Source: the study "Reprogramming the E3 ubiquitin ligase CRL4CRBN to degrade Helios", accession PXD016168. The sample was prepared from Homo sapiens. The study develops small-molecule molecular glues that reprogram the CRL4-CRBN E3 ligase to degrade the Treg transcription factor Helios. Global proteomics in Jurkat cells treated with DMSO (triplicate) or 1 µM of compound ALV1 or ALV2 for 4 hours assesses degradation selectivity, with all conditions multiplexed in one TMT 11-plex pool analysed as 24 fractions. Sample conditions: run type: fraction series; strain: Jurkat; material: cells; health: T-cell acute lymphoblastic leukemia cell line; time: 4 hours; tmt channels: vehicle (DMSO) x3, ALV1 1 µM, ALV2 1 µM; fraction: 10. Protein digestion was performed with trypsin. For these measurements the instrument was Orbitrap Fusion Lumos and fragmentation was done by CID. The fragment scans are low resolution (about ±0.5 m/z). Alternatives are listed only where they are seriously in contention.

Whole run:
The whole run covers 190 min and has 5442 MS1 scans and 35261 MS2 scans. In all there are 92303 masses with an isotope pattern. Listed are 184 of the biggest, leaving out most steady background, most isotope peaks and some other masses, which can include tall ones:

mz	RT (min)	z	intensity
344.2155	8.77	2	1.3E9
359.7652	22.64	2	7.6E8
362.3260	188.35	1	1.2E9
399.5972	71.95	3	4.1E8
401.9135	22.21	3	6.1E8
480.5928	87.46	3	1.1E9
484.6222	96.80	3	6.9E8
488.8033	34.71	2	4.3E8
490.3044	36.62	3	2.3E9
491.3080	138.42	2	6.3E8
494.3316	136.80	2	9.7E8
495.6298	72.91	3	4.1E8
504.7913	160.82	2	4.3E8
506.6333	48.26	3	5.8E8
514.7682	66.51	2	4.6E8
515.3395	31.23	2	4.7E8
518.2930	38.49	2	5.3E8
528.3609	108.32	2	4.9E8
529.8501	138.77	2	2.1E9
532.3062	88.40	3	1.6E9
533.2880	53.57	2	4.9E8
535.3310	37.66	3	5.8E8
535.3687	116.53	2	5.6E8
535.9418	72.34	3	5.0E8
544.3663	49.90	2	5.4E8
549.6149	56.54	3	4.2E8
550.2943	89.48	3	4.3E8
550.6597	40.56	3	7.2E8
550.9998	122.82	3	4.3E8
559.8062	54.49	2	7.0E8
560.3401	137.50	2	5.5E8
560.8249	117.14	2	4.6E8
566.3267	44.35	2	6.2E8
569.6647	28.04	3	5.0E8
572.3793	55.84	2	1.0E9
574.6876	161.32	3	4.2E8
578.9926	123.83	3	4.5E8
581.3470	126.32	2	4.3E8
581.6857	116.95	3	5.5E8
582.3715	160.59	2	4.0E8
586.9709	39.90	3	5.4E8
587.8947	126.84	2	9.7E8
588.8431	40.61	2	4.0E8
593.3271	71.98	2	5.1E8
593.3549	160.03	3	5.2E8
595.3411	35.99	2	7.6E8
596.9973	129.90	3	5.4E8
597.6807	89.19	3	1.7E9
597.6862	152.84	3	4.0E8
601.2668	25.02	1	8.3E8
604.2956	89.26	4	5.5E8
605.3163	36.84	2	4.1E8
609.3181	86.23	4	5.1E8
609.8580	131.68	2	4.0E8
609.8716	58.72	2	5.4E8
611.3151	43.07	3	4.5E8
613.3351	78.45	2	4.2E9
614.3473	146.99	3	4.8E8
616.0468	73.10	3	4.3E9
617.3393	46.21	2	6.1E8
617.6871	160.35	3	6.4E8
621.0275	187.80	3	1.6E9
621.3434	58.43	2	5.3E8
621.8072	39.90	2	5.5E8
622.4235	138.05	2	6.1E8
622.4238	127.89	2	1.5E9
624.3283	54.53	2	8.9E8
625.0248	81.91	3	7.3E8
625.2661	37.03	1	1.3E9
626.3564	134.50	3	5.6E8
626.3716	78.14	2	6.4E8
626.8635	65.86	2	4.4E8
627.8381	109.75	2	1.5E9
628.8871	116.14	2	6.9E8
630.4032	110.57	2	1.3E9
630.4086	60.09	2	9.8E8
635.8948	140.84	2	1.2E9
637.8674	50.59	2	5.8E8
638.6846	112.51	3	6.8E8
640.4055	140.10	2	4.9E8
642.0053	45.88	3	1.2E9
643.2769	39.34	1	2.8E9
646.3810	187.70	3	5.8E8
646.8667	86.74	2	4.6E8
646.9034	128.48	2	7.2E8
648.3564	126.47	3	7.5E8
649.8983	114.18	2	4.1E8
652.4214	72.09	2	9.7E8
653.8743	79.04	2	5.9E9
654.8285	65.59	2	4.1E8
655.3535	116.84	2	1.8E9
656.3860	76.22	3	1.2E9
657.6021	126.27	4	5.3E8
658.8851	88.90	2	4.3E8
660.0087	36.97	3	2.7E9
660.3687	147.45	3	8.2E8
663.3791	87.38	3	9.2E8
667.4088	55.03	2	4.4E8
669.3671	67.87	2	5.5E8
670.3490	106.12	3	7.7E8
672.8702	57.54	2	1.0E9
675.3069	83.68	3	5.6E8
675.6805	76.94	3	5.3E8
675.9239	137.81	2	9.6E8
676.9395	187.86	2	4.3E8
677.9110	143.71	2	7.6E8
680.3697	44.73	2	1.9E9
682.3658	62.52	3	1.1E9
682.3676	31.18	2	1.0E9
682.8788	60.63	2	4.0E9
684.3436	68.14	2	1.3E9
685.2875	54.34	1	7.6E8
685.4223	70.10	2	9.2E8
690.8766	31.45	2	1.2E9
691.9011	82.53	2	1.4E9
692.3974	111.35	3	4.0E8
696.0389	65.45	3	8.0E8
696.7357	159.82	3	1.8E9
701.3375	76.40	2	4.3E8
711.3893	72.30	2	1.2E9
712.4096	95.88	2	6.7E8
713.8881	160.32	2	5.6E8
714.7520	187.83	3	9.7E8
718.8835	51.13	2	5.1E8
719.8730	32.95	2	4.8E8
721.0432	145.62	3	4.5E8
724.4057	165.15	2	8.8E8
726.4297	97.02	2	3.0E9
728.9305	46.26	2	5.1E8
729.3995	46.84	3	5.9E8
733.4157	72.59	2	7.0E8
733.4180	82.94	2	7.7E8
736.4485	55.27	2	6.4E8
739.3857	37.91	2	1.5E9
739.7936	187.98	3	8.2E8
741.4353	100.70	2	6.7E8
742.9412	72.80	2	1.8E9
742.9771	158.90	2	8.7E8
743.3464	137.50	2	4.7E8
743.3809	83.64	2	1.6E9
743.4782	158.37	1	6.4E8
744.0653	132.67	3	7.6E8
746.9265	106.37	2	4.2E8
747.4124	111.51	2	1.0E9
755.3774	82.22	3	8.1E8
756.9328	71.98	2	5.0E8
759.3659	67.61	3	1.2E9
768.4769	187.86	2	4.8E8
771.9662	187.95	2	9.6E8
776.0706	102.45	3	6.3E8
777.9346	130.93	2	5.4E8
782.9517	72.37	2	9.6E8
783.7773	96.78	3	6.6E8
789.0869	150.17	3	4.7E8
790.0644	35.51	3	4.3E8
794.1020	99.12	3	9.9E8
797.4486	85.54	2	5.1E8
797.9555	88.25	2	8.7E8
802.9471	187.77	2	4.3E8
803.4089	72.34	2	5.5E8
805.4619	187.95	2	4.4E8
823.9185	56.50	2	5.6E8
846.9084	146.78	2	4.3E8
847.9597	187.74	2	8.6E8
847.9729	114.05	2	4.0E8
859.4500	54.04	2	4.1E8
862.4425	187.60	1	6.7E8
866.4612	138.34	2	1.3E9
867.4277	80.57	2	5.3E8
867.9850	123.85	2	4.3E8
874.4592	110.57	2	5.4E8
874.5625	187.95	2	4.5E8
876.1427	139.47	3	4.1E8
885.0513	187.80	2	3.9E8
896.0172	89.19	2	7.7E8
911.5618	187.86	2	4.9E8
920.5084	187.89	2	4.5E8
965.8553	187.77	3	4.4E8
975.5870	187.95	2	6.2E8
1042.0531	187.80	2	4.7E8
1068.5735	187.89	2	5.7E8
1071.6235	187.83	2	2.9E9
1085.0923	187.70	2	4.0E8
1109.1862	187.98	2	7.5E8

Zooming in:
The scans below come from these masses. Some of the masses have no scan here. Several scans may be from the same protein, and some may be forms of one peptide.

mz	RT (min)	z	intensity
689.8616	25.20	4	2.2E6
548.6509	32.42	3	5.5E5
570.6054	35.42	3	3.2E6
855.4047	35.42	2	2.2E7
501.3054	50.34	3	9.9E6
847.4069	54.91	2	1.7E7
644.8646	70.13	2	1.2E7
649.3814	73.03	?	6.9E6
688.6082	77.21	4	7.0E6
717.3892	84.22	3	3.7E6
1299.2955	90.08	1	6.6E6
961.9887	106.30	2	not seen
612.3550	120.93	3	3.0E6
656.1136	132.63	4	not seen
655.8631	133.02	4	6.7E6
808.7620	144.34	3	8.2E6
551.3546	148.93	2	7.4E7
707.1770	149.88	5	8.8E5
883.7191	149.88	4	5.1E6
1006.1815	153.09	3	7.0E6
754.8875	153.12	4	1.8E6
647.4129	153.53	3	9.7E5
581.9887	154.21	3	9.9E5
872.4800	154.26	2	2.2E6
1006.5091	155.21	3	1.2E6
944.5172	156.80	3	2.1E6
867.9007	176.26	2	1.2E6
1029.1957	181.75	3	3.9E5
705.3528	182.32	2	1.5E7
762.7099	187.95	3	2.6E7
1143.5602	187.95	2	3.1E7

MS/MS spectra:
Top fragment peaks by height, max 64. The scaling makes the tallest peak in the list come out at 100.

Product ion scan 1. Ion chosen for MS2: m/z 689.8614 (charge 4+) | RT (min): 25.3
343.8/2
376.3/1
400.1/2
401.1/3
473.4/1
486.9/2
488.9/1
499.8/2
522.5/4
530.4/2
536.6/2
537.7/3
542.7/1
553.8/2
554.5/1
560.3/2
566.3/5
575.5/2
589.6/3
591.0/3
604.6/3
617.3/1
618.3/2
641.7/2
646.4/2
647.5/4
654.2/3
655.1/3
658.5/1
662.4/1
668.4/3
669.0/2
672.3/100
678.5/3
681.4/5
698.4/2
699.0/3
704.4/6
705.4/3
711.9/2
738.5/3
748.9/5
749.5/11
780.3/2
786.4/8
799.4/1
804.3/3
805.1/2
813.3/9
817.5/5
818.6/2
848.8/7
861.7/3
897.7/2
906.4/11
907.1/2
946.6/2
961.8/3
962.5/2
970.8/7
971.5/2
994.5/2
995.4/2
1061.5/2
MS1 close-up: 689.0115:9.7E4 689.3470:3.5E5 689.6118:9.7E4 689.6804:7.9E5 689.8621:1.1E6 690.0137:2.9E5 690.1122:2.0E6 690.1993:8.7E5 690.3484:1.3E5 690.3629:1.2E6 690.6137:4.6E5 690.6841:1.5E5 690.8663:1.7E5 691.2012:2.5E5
Assigned peaks:
ion	m/z
y3	401.1
b3	530.4
b11-H2O²⁺	672.3
b11²⁺	681.4
y10²⁺	698.4
b5	704.4
b5 M+1	705.4
y11²⁺	748.9
b18³⁺	786.4
y12²⁺	813.3
b6	817.5
b6 M+1	818.6
y14²⁺	906.4
y15²⁺	970.8
Rank 1: (+229.16)-NEGSSIEDAQTSQHATLK(+229.16)PER, probability 99%
Protein: CASP8-associated protein 2 (CASP8AP2, Q9UKL3)

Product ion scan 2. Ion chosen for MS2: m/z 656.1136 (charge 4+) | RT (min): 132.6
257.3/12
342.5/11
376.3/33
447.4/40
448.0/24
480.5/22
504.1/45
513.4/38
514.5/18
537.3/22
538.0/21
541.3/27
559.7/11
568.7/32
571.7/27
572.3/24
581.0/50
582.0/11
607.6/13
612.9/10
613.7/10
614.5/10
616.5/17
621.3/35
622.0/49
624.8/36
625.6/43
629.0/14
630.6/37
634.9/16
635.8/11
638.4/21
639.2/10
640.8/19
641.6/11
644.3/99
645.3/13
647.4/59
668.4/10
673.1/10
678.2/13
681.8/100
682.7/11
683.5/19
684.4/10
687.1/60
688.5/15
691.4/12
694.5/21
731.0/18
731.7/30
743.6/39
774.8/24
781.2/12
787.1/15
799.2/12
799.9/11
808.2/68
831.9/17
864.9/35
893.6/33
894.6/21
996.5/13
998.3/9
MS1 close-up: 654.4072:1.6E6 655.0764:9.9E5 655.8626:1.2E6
Assigned peaks:
ion	m/z
y2²⁺	257.3
y4²⁺ or b4-H2O²⁺	342.5
y1	376.3
y6²⁺	447.4
b7²⁺	480.5
y7²⁺	504.1
y2	513.4
b8²⁺	537.3
b3	541.3
y8²⁺	568.7
b9²⁺	581.0
b10²⁺	630.6
y10²⁺	681.8
y4	683.5
y4 M+1	684.4
b11²⁺	687.1
y11²⁺	731.0
b12²⁺	743.6
y12²⁺	774.8
b13²⁺	808.2
y13²⁺	831.9
b14²⁺	864.9
y6	893.6
y6 M+1	894.6
b17²⁺	998.3
Rank 1: (+229.16)-SSHC(+57.02)GSNNSVLLELPIGLHK(+229.16) picked at isotope +1, probability 95%
Protein: Rho GTPase-activating protein 35 (ARHGAP35, Q9NRY4)

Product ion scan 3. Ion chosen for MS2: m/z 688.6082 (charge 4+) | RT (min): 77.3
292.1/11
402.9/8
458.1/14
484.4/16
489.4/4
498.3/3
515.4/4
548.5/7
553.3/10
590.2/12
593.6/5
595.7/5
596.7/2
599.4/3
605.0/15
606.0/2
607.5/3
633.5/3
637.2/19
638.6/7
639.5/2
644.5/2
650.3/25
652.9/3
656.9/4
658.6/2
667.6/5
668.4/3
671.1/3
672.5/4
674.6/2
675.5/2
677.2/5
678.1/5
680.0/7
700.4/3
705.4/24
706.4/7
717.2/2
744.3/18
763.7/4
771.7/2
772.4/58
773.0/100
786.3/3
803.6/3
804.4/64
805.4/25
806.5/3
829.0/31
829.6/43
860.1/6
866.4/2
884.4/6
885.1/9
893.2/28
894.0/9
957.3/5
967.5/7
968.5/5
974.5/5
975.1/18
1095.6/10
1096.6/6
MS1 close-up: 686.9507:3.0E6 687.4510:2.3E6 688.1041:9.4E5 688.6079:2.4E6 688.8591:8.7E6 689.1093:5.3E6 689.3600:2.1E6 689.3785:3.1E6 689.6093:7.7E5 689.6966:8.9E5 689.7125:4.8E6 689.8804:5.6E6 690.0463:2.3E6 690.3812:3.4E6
Assigned peaks:
ion	m/z
b6²⁺	402.9
b7²⁺	484.4
b3	489.4
y3	498.3
y12³⁺	553.3
y4	599.4
b9²⁺	605.0
b10²⁺	633.5
y8²⁺	637.2
y14³⁺	650.3
y5	700.4
b5	705.4
b5 M+1	706.4
y10²⁺	744.3
y11²⁺	772.4
b6	804.4
b6 M+1	805.4
y12²⁺	829.0
y13²⁺	893.2
b7	967.5
b7 M+1	968.5
b8	1095.6
b8 M+1	1096.6
Rank 1: (+229.16)-SGDSEVYQLGDVSQK(+229.16)TTWHR, probability 99%
Protein: Single-stranded DNA-binding protein, mitochondrial (SSBP1, Q04837)

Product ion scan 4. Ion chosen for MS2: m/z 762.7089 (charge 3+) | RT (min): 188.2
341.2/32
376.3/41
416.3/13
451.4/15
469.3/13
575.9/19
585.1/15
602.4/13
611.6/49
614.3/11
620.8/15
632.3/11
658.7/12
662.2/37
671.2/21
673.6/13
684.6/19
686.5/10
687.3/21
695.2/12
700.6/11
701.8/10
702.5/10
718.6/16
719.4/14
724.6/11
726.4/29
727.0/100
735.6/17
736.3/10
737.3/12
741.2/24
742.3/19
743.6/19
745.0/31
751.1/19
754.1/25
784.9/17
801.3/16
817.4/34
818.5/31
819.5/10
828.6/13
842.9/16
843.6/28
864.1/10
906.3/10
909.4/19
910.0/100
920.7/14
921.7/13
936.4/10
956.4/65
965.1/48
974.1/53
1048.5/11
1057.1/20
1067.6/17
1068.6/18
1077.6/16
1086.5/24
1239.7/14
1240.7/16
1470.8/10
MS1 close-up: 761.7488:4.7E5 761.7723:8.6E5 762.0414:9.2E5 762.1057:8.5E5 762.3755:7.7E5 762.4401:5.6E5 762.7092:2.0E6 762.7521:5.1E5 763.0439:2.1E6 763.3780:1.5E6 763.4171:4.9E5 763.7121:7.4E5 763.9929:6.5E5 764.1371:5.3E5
Assigned peaks:
ion	m/z
y3	341.2
b2	416.3
y4	469.3
b9-H2O²⁺	611.6
y5-H2O	614.3
b9²⁺	620.8
y5	632.3
b10-H2O²⁺	662.2
b10²⁺	671.2
b11-H2O²⁺	726.4
b11²⁺	735.6
y7	817.4
b14²⁺	909.4
b6	920.7
b7	1067.6
b17²⁺	1086.5
b9	1239.7
Rank 1: (+229.16)-SVLEDFFTATEGQYQPQP, probability 90%
Protein: Tyrosine-protein kinase Lck (LCK, P06239)

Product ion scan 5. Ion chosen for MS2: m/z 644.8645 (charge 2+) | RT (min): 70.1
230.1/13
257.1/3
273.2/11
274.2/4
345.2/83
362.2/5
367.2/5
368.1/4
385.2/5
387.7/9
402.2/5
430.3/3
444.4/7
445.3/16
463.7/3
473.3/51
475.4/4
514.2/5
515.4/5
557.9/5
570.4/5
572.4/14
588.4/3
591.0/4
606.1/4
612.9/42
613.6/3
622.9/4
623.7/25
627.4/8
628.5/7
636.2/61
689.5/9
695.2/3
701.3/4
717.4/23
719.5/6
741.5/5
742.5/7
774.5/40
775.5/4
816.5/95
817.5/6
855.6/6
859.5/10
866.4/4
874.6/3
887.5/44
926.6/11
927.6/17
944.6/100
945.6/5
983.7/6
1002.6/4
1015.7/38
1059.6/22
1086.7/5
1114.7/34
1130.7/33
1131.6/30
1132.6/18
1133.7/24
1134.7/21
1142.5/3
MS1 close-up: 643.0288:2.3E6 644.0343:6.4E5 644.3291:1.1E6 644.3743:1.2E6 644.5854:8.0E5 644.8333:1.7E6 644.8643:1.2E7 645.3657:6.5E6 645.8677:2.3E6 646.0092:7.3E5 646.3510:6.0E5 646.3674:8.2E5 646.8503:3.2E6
Assigned peaks:
ion	m/z
y2-NH3	257.1
b1	345.2
y3-NH3	385.2
y3	402.2
a2	445.3
b2	473.3
b3	570.4
y5	572.4
precursor-H2O²⁺	636.2
a4	689.5
b4	717.4
y6	719.5
b5	774.5
b5 M+1	775.5
y7	816.5
y7 M+1	817.5
a6	859.5
b6	887.5
y8-NH3	927.6
y8	944.6
y8 M+1	945.6
b7	1015.7
a8	1086.7
b8	1114.7
Rank 1: (+229.16)-DQPFGIQVR, probability 99%
Protein: Corepressor interacting with RBPJ 1 (CIR1, Q86X95)

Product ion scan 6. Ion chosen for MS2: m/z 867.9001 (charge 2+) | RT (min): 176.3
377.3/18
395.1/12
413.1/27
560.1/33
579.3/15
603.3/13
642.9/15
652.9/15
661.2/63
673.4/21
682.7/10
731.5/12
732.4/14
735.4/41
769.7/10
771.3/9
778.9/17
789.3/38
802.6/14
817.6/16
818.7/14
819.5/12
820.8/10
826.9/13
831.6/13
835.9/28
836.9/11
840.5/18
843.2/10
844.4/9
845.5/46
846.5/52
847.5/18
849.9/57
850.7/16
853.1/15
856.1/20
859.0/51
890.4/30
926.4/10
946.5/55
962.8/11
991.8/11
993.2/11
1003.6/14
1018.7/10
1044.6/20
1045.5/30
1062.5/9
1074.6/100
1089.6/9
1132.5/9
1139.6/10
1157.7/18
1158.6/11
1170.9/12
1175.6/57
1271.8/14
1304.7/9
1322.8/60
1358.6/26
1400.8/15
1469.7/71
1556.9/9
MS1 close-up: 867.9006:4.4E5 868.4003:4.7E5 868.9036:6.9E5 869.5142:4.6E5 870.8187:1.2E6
Assigned peaks:
ion	m/z
b1	377.3
y3-H2O	395.1
y3	413.1
y4	560.1
b3	603.3
y5	661.2
b4	732.4
y6-H2O	771.3
y6	789.3
a5	817.6
b5	845.5
precursor-H2O²⁺	859.0
y7	890.4
b6	946.5
y8	1003.6
b7	1074.6
y9	1132.5
b8-H2O	1157.7
b8	1175.6
b9-H2O	1304.7
b9	1322.8
y11	1358.6
b10	1469.7
b11	1556.9
Rank 1: (+229.16)-FPEELTQTFM(+15.99)SC(+57.02), probability 99%
Protein: Elongation factor 1-gamma (EEF1G, P26641)

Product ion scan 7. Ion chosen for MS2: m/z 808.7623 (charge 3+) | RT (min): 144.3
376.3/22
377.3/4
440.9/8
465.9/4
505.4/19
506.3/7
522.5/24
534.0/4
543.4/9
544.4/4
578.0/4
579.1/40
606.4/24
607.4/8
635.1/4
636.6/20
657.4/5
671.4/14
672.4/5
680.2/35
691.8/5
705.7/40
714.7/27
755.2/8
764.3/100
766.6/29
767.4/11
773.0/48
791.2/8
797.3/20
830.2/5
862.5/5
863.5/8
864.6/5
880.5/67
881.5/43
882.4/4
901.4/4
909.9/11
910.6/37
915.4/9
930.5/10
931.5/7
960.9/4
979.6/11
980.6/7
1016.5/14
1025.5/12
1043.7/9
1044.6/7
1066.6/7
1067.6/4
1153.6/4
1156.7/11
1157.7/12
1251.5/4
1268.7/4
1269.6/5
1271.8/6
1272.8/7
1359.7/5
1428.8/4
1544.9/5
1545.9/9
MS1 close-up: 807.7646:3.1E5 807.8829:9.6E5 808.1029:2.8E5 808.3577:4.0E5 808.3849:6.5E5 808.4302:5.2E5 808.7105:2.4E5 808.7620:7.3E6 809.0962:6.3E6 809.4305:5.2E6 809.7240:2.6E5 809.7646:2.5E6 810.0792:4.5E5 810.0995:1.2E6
Assigned peaks:
ion	m/z
y1	376.3
y1 M+1	377.3
y5²⁺	440.9
y2	505.4
y2 M+1	506.3
b8²⁺	522.5
y7²⁺	534.0
b3	543.4
b3 M+1	544.4
b9²⁺	579.1
y3	606.4
y3 M+1	607.4
y9²⁺	635.1
b10²⁺	636.6
b4	671.4
b4 M+1	672.4
b11²⁺	680.2
b12-H2O²⁺	714.7
b13-H2O²⁺	764.3
y4	766.6
y4 M+1	767.4
b13²⁺	773.0
b14²⁺	830.2
y5-H2O	862.5
y5-NH3	863.5
y5-NH3 M+1	864.6
y5	880.5
y5 M+1	881.5
b15²⁺	909.9
b7	930.5
b7 M+1	931.5
y6	979.6
y6 M+1	980.6
b8	1043.7
y7	1066.6
y7 M+1	1067.6
y8	1153.6
b9	1156.7
y9	1268.7
b10	1271.8
b12-NH3	1428.8
b13	1544.9
Rank 1: (+229.16)-SLLQGSDLLDSSVNC(+57.02)TEK(+229.16), probability 99%
Protein: CASP8-associated protein 2 (CASP8AP2, Q9UKL3)

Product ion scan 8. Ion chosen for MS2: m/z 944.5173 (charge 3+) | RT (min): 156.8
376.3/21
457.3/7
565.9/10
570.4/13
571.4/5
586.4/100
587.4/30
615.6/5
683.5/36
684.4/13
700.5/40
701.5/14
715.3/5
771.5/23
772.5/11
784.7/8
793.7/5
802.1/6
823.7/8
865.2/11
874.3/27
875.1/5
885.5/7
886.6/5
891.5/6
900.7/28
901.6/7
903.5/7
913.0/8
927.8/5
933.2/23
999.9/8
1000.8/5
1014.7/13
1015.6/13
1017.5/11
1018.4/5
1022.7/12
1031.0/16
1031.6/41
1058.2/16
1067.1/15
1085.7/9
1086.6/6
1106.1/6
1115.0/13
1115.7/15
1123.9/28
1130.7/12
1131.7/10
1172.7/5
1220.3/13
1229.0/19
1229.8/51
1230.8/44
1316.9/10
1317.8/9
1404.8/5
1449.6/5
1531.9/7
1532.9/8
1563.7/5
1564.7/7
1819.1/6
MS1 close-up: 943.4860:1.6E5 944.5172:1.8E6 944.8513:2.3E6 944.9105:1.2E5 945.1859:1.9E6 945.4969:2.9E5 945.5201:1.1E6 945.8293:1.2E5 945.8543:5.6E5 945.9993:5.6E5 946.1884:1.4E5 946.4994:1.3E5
Assigned peaks:
ion	m/z
y1	376.3
b2	457.3
b8²⁺	565.9
b3	570.4
b3 M+1	571.4
y3	586.4
y3 M+1	587.4
b4	683.5
b4 M+1	684.4
y4	700.5
y4 M+1	701.5
y11²⁺	715.3
y5	771.5
y5 M+1	772.5
b5	784.7
y13²⁺	802.1
b13²⁺	823.7
b14-H2O²⁺	865.2
b14²⁺	874.3
b6	885.5
b15-H2O²⁺ or y6	900.7
y7	1014.7
b17²⁺	1031.0
y8	1085.7
y8 M+1	1086.6
b19²⁺	1123.9
b8	1130.7
b21²⁺	1229.0
b9	1229.8
b9 M+1	1230.8
b10	1316.9
b10 M+1	1317.8
b12	1531.9
b12 M+1	1532.9
Rank 1: (+229.16)-NILITTNMVSSQNTANEANPLK(+229.16), probability 99%
Protein: Transcription initiation factor TFIID subunit 9B (TAF9B, Q9HBM6)

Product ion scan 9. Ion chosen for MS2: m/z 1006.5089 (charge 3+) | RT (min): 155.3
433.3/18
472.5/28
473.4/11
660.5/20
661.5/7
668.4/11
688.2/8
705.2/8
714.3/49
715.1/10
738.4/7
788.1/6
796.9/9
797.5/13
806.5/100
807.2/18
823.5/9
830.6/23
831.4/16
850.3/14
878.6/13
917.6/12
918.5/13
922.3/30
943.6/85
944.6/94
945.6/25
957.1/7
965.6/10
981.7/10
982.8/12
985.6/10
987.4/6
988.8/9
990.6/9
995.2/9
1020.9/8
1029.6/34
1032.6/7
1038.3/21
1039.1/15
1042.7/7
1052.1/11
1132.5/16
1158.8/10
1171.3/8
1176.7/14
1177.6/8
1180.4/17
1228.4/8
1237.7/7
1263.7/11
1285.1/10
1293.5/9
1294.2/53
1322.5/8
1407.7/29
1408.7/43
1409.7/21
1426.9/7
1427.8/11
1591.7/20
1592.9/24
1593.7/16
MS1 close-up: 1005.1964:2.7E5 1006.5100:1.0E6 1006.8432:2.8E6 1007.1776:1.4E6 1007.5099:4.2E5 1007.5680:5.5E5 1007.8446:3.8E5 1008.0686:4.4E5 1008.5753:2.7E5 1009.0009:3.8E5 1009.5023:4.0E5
Assigned peaks:
ion	m/z
y2	433.3
y6²⁺	472.5
y4	660.5
y4 M+1	661.5
b6	830.6
b7	917.6
y6	943.6
b19²⁺	981.7
b8	1032.6
b20²⁺	1038.3
b10	1176.7
b10 M+1	1177.6
b11	1263.7
b24²⁺	1293.5
b13	1407.7
y11	1426.9
b15	1591.7
y13-H2O	1592.9
y13-H2O M+1	1593.7
Rank 1: (+229.16)-AVSEDVSN(+0.98)GSSGSPSPGDTLPWNLGK(+229.16), probability 50%; alternatively (+229.16)-AVSEDVSNGSSGSPSPGDTLPWN(+0.98)LGK(+229.16), probability 5%
Protein: Isoform 2 of Plectin (PLEC, Q15149-2) (or a close relative), if the peptide is right

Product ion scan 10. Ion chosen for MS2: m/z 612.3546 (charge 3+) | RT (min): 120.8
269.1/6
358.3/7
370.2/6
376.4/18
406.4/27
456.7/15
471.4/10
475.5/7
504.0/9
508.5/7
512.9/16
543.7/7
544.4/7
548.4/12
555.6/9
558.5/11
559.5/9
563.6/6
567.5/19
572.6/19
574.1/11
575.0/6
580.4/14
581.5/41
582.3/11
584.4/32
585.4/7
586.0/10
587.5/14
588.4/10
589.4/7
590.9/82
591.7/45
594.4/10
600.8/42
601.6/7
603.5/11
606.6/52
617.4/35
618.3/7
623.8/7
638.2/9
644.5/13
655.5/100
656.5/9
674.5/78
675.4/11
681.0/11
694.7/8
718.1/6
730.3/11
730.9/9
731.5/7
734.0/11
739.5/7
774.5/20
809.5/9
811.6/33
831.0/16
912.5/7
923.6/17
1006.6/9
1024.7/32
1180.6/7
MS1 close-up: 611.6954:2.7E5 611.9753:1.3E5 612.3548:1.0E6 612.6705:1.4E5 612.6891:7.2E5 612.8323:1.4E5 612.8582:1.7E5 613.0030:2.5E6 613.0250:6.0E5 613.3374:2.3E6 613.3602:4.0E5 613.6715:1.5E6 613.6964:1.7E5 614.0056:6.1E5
Assigned peaks:
ion	m/z
b1	358.3
y7²⁺	406.4
y8²⁺	456.7
b2	471.4
b8-H2O²⁺	504.0
b8²⁺	512.9
y4	548.4
b3-NH3	567.5
b9-H2O²⁺	572.6
b9²⁺	581.5
b3	584.4
b3 M+1	585.4
y11²⁺	590.9
precursor-H2O³⁺	606.6
y5	617.4
y5 M+1	618.3
b11²⁺	644.5
b4	655.5
b4 M+1	656.5
y6	674.5
y6 M+1	675.4
b12²⁺	718.1
y14²⁺	739.5
b13²⁺	774.5
b6	809.5
y7	811.6
b14²⁺	831.0
y8	912.5
b7	923.6
b8-H2O	1006.6
b8	1024.7
y11	1180.6
Rank 1: (+229.16)-QLLAPGNTHGS(-18.01)FLIR, probability 85%
Protein: Tyrosine-protein kinase Lck (LCK, P06239)

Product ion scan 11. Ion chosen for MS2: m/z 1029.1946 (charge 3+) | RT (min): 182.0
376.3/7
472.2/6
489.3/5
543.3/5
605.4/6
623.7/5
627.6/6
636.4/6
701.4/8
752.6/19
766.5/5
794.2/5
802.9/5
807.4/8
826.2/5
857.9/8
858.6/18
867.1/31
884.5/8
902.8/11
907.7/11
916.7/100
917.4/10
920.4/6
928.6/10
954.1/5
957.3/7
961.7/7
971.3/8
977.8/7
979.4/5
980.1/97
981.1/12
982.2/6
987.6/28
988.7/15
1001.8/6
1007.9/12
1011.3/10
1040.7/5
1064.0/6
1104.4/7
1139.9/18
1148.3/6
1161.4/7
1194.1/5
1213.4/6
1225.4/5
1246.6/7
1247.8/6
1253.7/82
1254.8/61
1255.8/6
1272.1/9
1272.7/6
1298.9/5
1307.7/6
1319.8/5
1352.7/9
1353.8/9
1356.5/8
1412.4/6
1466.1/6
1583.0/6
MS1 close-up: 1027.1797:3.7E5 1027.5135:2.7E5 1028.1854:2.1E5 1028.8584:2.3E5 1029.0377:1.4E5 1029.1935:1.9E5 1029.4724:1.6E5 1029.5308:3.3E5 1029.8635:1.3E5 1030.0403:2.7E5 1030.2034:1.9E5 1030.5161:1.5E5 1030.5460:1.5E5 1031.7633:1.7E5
Assigned peaks:
ion	m/z
y1	376.3
y2	489.3
y8²⁺	627.6
y3	636.4
b11²⁺	752.6
b12²⁺	802.9
b13-H2O²⁺	857.9
b13²⁺	867.1
b14-H2O²⁺	907.7
b14²⁺	916.7
y5	928.6
y8	1253.7
y8 M+1	1254.8
b20²⁺	1298.9
y9	1352.7
y9 M+1	1353.8
Rank 1: (+229.16)-STHEEQSSM(+15.99)IQTQVPDIYEFLK(+229.16) picked at isotope +1, probability 85%
Protein: CASP8-associated protein 2 (CASP8AP2, Q9UKL3)

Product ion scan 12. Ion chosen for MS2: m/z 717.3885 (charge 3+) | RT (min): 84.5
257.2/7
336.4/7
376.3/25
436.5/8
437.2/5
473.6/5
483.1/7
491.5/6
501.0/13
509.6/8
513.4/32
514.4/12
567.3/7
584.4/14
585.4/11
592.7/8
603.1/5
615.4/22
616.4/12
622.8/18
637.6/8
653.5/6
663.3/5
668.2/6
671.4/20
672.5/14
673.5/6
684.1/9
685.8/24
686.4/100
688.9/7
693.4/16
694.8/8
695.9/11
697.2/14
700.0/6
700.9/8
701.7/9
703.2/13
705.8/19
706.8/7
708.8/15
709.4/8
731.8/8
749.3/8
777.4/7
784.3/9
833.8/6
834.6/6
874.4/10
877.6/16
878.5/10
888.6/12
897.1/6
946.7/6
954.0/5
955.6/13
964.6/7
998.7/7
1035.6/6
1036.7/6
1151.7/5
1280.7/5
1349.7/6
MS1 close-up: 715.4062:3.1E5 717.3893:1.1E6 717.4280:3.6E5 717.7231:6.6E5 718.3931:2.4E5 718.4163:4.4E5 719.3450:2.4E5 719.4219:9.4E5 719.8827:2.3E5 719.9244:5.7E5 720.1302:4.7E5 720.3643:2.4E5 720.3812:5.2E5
Assigned peaks:
ion	m/z
y2²⁺	257.2
y4²⁺	336.4
y1	376.3
y6²⁺	436.5
y7²⁺	501.0
y2	513.4
y2 M+1	514.4
y3	584.4
b4	615.4
b4 M+1	616.4
y10²⁺	637.6
y4-H2O	653.5
y4	671.4
b11²⁺	684.1
a5	686.4
b13²⁺	784.3
b6	877.6
b6 M+1	878.5
b7	964.6
b8	1035.6
b11-NH3	1349.7
Rank 1: (+229.16)-INSAVYSADESLSAHK(+229.16), probability 99%
Protein: PR domain zinc finger protein 4 (PRDM4, Q9UKN5)

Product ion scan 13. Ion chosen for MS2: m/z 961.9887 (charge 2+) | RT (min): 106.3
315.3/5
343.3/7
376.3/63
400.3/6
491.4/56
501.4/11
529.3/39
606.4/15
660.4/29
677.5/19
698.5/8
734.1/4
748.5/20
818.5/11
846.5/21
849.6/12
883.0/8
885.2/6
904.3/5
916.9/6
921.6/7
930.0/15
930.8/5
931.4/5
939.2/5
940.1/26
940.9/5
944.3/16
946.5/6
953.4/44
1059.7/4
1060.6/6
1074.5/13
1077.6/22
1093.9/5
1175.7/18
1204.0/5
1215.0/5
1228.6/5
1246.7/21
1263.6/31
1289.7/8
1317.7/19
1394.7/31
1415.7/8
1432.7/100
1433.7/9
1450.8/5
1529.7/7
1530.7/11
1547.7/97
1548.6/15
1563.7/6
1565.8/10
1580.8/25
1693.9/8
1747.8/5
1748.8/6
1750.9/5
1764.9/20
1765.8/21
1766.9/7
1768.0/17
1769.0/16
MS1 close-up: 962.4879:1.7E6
Assigned peaks:
ion	m/z
a1	315.3
b1	343.3
y1	376.3
b2	400.3
y2	491.4
a3	501.4
b3	529.3
y3	606.4
b4	660.4
y4	677.5
y5	748.5
a5	818.5
b5	846.5
y6	849.6
y7-NH3	946.5
precursor-H2O²⁺	953.4
y8-H2O	1059.7
y8-NH3	1060.6
b7	1074.5
y8	1077.6
b8	1175.7
b9-H2O	1228.6
b9	1246.7
y9	1263.6
a10	1289.7
b10	1317.7
y10	1394.7
b11-NH3	1415.7
b11	1432.7
b11 M+1	1433.7
b12-H2O	1529.7
b12-NH3	1530.7
b12	1547.7
b12 M+1	1548.6
y12-NH3	1563.7
y12	1580.8
Rank 1: (+229.16)-LGEMWNNTAADDK(+229.16), probability 99%
Protein: High mobility group protein B1 (HMGB1, P09429) (or a close relative)

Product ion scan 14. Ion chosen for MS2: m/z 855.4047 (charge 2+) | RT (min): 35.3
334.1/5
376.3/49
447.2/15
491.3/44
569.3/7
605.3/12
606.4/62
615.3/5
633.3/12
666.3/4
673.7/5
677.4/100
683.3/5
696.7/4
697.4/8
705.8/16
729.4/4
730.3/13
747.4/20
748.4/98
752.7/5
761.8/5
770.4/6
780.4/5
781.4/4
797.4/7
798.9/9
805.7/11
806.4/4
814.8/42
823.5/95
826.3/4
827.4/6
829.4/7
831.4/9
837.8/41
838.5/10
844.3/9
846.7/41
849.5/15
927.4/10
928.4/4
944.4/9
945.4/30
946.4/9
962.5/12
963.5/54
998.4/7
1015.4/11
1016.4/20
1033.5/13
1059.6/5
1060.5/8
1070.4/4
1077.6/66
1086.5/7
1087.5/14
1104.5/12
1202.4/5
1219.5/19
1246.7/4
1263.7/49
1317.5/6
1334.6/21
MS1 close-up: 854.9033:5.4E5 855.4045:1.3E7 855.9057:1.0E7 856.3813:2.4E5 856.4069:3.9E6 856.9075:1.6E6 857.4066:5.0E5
Compared with scan 13, the neutral mass is about 213.17 Da lighter. Shared peaks include scan 13's y1, y2, y3, y4, y5, y6, y8 and y9. Moved by the same mass: that scan's b4 to 447.2, b5 to 633.3, b8 to 962.5, b9 to 1033.5, b10 to 1104.5.
Assigned peaks:
ion	m/z
y1	376.3
b4	447.2
y2	491.3
a5	605.3
y3	606.4
b5-H2O	615.3
b5	633.3
y4	677.4
y10²⁺	705.8
b6-H2O	729.4
b6-NH3	730.3
b6	747.4
y5	748.4
y11²⁺	770.4
y12²⁺	798.9
y6-H2O	831.4
b7-NH3	844.3
precursor-H2O²⁺	846.7
y6	849.5
b8-H2O	944.4
b8-NH3	945.4
b8-NH3 M+1	946.4
b8	962.5
y7	963.5
b9-H2O	1015.4
b9-NH3	1016.4
b9	1033.5
y8-H2O	1059.6
y8-NH3	1060.5
y8	1077.6
b10-H2O	1086.5
b10-NH3	1087.5
b10	1104.5
b11	1219.5
y9-NH3	1246.7
y9	1263.7
b12-NH3	1317.5
b12	1334.6
Rank 1: LGEM(+15.99)WNNTAADDK(+229.16), probability 99%
Protein: High mobility group protein B1 (HMGB1, P09429) (or a close relative)

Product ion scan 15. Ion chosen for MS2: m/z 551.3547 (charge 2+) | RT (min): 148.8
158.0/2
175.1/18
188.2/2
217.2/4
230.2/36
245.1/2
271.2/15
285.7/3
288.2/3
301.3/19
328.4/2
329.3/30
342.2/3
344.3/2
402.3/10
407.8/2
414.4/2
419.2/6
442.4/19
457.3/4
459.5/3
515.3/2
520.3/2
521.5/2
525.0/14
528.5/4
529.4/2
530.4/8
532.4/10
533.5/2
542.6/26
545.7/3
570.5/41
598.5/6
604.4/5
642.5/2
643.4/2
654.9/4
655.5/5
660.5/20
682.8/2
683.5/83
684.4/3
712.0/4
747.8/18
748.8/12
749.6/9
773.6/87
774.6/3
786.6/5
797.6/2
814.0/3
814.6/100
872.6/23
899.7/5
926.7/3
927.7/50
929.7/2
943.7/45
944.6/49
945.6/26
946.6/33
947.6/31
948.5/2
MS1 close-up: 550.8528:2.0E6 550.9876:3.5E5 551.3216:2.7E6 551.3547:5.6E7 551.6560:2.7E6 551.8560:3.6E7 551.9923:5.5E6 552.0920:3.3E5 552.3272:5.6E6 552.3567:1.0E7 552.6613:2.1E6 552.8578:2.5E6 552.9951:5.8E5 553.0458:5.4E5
Assigned peaks:
ion	m/z
y1	175.1
y2-NH3	271.2
y2	288.2
a1	301.3
b1	329.3
y3-NH3	402.3
a2	414.4
y3	419.2
b2	442.4
y4-NH3	515.3
y4	532.4
y4 M+1	533.5
b3	570.5
y5-H2O	642.5
y5-NH3	643.4
a4	655.5
y5	660.5
b4	683.5
b4 M+1	684.4
y6	773.6
y6 M+1	774.6
a5	786.6
b5-NH3	797.6
b5	814.6
a6	899.7
b6	927.7
Rank 1: (+229.16)-VLQLMLR, probability 99%
Protein: DNA replication licensing factor MCM5 (MCM5, P33992)

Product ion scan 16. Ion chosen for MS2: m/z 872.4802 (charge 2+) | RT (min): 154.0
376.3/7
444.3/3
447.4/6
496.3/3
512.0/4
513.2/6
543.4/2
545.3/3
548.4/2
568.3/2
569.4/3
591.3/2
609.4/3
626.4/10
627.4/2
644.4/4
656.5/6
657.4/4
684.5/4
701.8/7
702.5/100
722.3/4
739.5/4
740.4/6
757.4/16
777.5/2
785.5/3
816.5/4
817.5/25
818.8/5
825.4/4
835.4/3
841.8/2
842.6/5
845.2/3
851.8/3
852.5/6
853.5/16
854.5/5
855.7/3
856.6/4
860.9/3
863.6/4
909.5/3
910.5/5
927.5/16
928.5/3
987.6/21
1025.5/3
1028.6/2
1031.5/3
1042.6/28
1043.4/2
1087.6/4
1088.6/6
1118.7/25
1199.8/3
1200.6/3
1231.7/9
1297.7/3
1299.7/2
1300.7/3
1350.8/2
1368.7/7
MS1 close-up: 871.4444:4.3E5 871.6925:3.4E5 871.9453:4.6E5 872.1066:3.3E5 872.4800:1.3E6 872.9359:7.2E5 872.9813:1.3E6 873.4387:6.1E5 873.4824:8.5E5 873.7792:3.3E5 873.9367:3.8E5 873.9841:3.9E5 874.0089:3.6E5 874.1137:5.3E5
Assigned peaks:
ion	m/z
y1	376.3
y2	447.4
b5-NH3	496.3
y3	548.4
b6-NH3	609.4
b6	626.4
b6 M+1	627.4
y5-H2O	684.5
y5	702.5
b7-H2O	739.5
b7-NH3	740.4
b7	757.4
y6	817.5
a8	842.6
b8-H2O	852.5
b8-NH3	853.5
b8-NH3 M+1	854.5
precursor-H2O²⁺	863.6
b9-H2O	909.5
b9-NH3	910.5
b9	927.5
b9 M+1	928.5
y8	987.6
b10-NH3	1025.5
b10	1042.6
b10 M+1	1043.4
y9	1118.7
y10	1231.7
b13	1297.7
b14-H2O	1350.8
b14	1368.7
Rank 1: GDINLLMLGDPGTAK(+229.16), probability 99%
Protein: DNA replication licensing factor MCM5 (MCM5, P33992)

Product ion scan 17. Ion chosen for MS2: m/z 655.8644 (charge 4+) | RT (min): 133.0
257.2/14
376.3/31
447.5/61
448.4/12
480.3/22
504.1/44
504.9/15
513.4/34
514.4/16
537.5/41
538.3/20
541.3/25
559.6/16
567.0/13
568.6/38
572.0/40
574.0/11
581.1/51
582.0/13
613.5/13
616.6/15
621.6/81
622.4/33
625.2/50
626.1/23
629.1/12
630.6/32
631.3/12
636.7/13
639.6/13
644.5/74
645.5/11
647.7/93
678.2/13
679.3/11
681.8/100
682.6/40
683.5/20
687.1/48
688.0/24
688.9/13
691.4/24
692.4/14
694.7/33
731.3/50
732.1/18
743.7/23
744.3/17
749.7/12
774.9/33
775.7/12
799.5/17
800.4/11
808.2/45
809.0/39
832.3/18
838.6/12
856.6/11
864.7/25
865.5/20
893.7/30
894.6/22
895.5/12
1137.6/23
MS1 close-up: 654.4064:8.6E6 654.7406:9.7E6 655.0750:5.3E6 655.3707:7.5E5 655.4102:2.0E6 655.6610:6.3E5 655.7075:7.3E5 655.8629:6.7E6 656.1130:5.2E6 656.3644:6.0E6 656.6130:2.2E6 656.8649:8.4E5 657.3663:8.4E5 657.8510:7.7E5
Assigned peaks:
ion	m/z
y2²⁺	257.2
y1	376.3
y6²⁺	447.5
b7²⁺	480.3
y7²⁺	504.1
y2	513.4
y2 M+1	514.4
b8²⁺	537.5
b3	541.3
y8²⁺	568.6
b9²⁺	581.1
y9²⁺	625.2
b10²⁺	630.6
y10²⁺	681.8
b11²⁺	687.1
y11²⁺	731.3
b12²⁺	743.7
y12²⁺	774.9
b13²⁺	808.2
b14²⁺	864.7
y6	893.7
y6 M+1	894.6
Rank 1: (+229.16)-SSHC(+57.02)GSNNSVLLELPIGLHK(+229.16), probability 99%
Protein: Rho GTPase-activating protein 35 (ARHGAP35, Q9NRY4)

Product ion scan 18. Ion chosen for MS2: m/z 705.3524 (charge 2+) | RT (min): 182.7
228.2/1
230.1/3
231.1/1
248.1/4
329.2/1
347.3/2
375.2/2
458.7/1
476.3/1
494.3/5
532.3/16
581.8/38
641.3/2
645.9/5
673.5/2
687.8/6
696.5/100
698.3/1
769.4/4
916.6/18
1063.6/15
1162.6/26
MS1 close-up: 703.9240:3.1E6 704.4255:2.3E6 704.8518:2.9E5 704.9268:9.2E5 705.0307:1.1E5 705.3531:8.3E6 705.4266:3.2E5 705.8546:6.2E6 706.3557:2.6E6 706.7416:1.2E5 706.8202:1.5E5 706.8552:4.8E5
Assigned peaks:
ion	m/z
y2-H2O	230.1
y2	248.1
y3-H2O	329.2
y3	347.3
y4-H2O	476.3
y4	494.3
precursor-H2O²⁺	696.5
b4	698.3
b5	769.4
b6	916.6
b7	1063.6
b8	1162.6
Rank 1: (+229.16)-MSSYAFFVQT, probability 99%
Protein: High mobility group protein B1 (HMGB1, P09429) (or a close relative)

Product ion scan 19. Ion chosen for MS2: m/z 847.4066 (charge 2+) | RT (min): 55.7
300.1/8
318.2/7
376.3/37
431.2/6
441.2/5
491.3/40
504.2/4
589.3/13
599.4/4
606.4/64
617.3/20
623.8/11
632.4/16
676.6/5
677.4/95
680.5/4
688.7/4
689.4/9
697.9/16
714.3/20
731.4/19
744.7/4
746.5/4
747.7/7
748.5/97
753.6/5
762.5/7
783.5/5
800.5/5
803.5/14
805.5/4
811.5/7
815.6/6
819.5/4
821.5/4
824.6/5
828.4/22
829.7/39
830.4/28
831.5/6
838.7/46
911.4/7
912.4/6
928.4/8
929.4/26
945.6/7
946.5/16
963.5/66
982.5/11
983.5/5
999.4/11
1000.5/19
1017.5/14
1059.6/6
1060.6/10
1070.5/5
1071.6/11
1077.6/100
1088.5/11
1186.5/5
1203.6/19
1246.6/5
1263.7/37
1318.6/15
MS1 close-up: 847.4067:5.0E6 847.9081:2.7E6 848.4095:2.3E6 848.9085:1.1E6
Compared with scan 13, this peptide measures about 229.16 Da lighter. Recurring here: scan 13's y1, y2, y3, y4, y5, y8 and y9. Shifted by that mass: scan 13's b3 to 300.1, b4 to 431.2, b5 to 617.3, b8 to 946.5, b9 to 1017.5.
Assigned peaks:
ion	m/z
b3	300.1
y1	376.3
b4	431.2
y2	491.3
a5	589.3
b5-H2O	599.4
y3	606.4
b5	617.3
y9²⁺	632.4
y4	677.4
y10²⁺	697.9
b6-NH3	714.3
b6	731.4
y5	748.5
y11²⁺	762.5
b7-NH3	828.4
precursor-H2O²⁺	838.7
b8-H2O	928.4
b8-NH3	929.4
y7-H2O	945.6
b8	946.5
y7	963.5
b9-H2O	999.4
b9-NH3	1000.5
b9	1017.5
y8-H2O	1059.6
y8-NH3	1060.6
b10-H2O	1070.5
b10-NH3	1071.6
y8	1077.6
b10	1088.5
b11-NH3	1186.5
b11	1203.6
y9-NH3	1246.6
y9	1263.7
b12	1318.6
Rank 1: LGEMWNNTAADDK(+229.16), probability 99%
Protein: High mobility group protein B1 (HMGB1, P09429) (or a close relative)

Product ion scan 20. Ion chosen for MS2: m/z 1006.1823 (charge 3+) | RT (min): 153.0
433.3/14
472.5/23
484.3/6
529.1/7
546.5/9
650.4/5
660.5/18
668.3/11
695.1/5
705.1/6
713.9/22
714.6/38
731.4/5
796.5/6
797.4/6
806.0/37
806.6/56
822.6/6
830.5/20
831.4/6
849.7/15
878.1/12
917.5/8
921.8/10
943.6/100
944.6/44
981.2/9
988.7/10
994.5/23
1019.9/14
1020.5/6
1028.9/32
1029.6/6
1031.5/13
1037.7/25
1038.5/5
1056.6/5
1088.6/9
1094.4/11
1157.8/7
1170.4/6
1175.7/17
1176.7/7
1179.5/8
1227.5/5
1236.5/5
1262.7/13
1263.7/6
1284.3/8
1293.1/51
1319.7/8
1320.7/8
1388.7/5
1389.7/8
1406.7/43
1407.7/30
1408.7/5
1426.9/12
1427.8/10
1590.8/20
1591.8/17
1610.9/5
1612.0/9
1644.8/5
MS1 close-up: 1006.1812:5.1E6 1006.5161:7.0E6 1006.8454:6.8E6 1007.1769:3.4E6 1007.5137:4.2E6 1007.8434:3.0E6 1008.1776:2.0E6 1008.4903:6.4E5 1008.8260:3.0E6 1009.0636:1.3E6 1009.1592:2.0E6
Assigned peaks:
ion	m/z
y2	433.3
y6²⁺	472.5
y3	546.5
y4	660.5
b13-H2O²⁺	695.1
y11²⁺	713.9
b5	731.4
y13²⁺	806.0
b6	830.5
b6 M+1	831.4
y14²⁺	849.7
y15²⁺	878.1
b7	917.5
y16²⁺ or b18-H2O²⁺	921.8
y6	943.6
y6 M+1	944.6
b19²⁺	981.2
b20-H2O²⁺	1028.9
b8	1031.5
b20²⁺	1037.7
y7	1056.6
b9	1088.6
y20²⁺	1094.4
y8	1157.8
b10	1175.7
b10 M+1	1176.7
b22²⁺	1179.5
b11	1262.7
b11 M+1	1263.7
b12	1319.7
b13-H2O	1388.7
b13-NH3	1389.7
b13	1406.7
b13 M+1	1407.7
y11	1426.9
y11 M+1	1427.8
b15	1590.8
b15 M+1	1591.8
y13	1610.9
Rank 1: (+229.16)-AVSEDVSNGSSGSPSPGDTLPWNLGK(+229.16), probability 99%
Protein: Isoform 2 of Plectin (PLEC, Q15149-2) (or a close relative)

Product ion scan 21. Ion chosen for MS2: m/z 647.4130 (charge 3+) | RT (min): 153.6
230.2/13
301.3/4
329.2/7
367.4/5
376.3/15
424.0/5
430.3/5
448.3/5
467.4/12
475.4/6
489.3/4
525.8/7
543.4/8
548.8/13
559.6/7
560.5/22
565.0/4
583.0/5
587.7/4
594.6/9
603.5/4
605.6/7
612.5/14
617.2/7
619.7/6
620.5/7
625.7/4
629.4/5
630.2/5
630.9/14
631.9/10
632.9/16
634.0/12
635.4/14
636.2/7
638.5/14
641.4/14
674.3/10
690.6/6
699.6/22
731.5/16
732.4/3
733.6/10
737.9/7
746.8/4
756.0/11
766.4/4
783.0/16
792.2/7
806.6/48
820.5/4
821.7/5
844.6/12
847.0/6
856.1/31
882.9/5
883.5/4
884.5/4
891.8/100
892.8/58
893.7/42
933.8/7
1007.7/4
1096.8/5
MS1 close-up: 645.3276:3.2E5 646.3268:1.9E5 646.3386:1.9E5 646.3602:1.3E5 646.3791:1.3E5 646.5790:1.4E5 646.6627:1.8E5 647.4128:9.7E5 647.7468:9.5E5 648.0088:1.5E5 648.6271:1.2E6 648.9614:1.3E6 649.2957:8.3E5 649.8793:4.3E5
Assigned peaks:
ion	m/z
a1	301.3
b1	329.2
y2²⁺	367.4
y1	376.3
b2	430.3
y4²⁺	467.4
b3	543.4
y5²⁺	548.8
y6²⁺	605.6
y8²⁺	699.6
b5	731.5
b5 M+1	732.4
y2	733.6
y9²⁺	756.0
b10²⁺	783.0
y10²⁺	806.6
b6	844.6
y4	933.8
b7	1007.7
y5	1096.8
Rank 1: (+229.16)-VTIMGIYSIK(+229.16)K(+229.16), probability 99%
Protein: DNA replication licensing factor MCM5 (MCM5, P33992)

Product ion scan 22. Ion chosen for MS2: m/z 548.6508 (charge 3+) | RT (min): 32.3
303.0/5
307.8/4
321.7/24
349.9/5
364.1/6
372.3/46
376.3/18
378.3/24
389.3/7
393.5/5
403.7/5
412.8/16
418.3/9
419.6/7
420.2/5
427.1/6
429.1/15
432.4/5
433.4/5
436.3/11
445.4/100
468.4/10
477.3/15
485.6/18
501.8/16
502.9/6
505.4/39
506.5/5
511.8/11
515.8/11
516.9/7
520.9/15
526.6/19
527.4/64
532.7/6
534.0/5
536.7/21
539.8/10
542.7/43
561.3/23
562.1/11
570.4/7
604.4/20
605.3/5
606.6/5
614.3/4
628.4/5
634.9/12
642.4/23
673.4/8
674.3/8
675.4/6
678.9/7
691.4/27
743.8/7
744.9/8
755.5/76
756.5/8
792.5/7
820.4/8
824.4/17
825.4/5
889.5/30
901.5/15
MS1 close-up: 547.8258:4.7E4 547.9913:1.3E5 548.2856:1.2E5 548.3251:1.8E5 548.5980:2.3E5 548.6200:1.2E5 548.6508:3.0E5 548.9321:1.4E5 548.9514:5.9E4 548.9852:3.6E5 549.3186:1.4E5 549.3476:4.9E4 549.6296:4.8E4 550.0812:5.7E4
Assigned peaks:
ion	m/z
b4²⁺	321.7
y1	376.3
b5²⁺	378.3
b2	418.3
y6²⁺	445.4
b7-H2O²⁺	468.4
a3 or b7²⁺	477.3
y7²⁺	501.8
y2	505.4
y2 M+1	506.5
b8-H2O²⁺	511.8
b8²⁺	520.9
precursor-H2O³⁺	542.7
b9-H2O²⁺ or y8-H2O²⁺	561.3
y3	604.4
y3 M+1	605.3
b10²⁺	634.9
b4	642.4
y4	691.4
b5	755.5
b5 M+1	756.5
y5	792.5
y6	889.5
Rank 1: (+229.16)-STSHLPTSVEK(+229.16), probability 99%
Protein: CASP8-associated protein 2 (CASP8AP2, Q9UKL3)

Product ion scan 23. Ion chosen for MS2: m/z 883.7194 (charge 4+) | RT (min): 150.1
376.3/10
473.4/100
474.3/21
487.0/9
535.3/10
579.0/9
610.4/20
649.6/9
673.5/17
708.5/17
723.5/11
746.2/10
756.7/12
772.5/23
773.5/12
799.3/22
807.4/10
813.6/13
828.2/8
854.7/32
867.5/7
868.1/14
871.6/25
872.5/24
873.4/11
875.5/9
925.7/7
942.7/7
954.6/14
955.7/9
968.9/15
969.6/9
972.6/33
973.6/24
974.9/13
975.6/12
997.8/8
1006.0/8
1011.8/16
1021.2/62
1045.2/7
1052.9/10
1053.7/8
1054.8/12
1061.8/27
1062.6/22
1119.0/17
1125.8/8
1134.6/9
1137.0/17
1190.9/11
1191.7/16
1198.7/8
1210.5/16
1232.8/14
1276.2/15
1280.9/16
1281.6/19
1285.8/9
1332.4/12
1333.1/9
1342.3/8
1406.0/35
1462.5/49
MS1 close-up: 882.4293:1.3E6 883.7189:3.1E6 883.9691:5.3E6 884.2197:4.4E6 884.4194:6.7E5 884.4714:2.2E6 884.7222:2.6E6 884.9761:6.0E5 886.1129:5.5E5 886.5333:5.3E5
Assigned peaks:
ion	m/z
y1	376.3
y2	473.4
y2 M+1	474.3
y3	610.4
b4	673.5
y4	723.5
b5	772.5
b5 M+1	773.5
y13²⁺	867.5
b6	871.6
b7-H2O	954.6
b7-H2O M+1	955.7
y15²⁺ or b16²⁺	968.9
b7	972.6
b7 M+1	973.6
b18-H2O²⁺	1045.2
y17²⁺	1061.8
b20²⁺	1190.9
b9	1198.7
y21²⁺	1280.9
b23-H2O²⁺	1332.4
Rank 1: (+229.16)-NSLEVVTPEVLGESDHGNC(+57.02)ITSLQLHPK(+229.16), probability 99%
Protein: DDB1- and CUL4-associated factor 10 (DCAF10, Q5QP82)

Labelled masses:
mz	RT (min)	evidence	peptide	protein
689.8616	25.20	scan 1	(+229.16)-NEGSSIEDAQTSQHATLK(+229.16)PER	CASP8AP2
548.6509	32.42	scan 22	(+229.16)-STSHLPTSVEK(+229.16)	CASP8AP2
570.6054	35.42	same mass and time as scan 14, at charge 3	LGEM(+15.99)WNNTAADDK(+229.16)	HMGB1 (or a close relative)
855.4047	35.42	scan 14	LGEM(+15.99)WNNTAADDK(+229.16)	HMGB1 (or a close relative)
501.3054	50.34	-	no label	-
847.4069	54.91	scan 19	LGEMWNNTAADDK(+229.16)	HMGB1 (or a close relative)
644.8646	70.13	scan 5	(+229.16)-DQPFGIQVR	CIR1
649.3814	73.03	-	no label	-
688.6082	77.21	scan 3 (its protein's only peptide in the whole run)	(+229.16)-SGDSEVYQLGDVSQK(+229.16)TTWHR	SSBP1 (rests on one peptide)
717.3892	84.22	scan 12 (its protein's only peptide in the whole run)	(+229.16)-INSAVYSADESLSAHK(+229.16)	PRDM4 (rests on one peptide)
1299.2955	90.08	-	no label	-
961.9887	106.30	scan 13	(+229.16)-LGEMWNNTAADDK(+229.16)	HMGB1 (or a close relative)
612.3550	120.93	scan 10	(+229.16)-QLLAPGNTHGS(-18.01)FLIR	LCK
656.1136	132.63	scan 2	(+229.16)-SSHC(+57.02)GSNNSVLLELPIGLHK(+229.16) picked at isotope +1	ARHGAP35
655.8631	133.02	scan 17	(+229.16)-SSHC(+57.02)GSNNSVLLELPIGLHK(+229.16)	ARHGAP35
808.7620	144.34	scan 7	(+229.16)-SLLQGSDLLDSSVNC(+57.02)TEK(+229.16)	CASP8AP2
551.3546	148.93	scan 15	(+229.16)-VLQLMLR	MCM5
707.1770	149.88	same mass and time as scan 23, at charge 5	(+229.16)-NSLEVVTPEVLGESDHGNC(+57.02)ITSLQLHPK(+229.16)	DCAF10
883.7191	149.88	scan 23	(+229.16)-NSLEVVTPEVLGESDHGNC(+57.02)ITSLQLHPK(+229.16)	DCAF10
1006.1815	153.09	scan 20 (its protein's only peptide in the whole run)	(+229.16)-AVSEDVSNGSSGSPSPGDTLPWNLGK(+229.16)	PLEC (or a close relative) (rests on one peptide)
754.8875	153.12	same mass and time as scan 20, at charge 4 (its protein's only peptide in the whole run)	(+229.16)-AVSEDVSNGSSGSPSPGDTLPWNLGK(+229.16)	PLEC (or a close relative) (rests on one peptide)
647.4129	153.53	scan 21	(+229.16)-VTIMGIYSIK(+229.16)K(+229.16)	MCM5
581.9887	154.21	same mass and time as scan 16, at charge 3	GDINLLMLGDPGTAK(+229.16)	MCM5
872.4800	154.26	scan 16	GDINLLMLGDPGTAK(+229.16)	MCM5
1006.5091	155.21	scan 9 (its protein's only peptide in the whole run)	(+229.16)-AVSEDVSN(+0.98)GSSGSPSPGDTLPWNLGK(+229.16) (uncertain)	PLEC (or a close relative), if the peptide is right (rests on one peptide)
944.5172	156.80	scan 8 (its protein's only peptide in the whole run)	(+229.16)-NILITTNMVSSQNTANEANPLK(+229.16)	TAF9B (rests on one peptide)
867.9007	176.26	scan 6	(+229.16)-FPEELTQTFM(+15.99)SC(+57.02)	EEF1G
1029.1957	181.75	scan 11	(+229.16)-STHEEQSSM(+15.99)IQTQVPDIYEFLK(+229.16) picked at isotope +1	CASP8AP2
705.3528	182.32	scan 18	(+229.16)-MSSYAFFVQT	HMGB1 (or a close relative)
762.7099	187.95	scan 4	(+229.16)-SVLEDFFTATEGQYQPQP	LCK
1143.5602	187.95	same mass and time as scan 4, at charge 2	(+229.16)-SVLEDFFTATEGQYQPQP	LCK

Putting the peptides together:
- Scans 1, 7, 11 and 22: 4 peptides of CASP8-associated protein 2 (CASP8AP2, Q9UKL3). These scans cover residues 210-220, 1267-1287, 1316-1333 and 1610-1631 of its 1982 residues.
- Scans 4 and 10: 2 peptides of Tyrosine-protein kinase Lck (LCK, P06239). These scans cover residues 140-154 and 492-509 of its 509 residues.
- Scans 13, 14, 18 and 19: 2 peptides of High mobility group protein B1 (HMGB1, P09429). These scans cover residues 13-22 and 129-141 of its 215 residues. Each could also come from a close relative.
- Scans 15, 16 and 21: 3 peptides of DNA replication licensing factor MCM5 (MCM5, P33992). These scans cover residues 263-273, 373-387 and 711-717 of its 734 residues.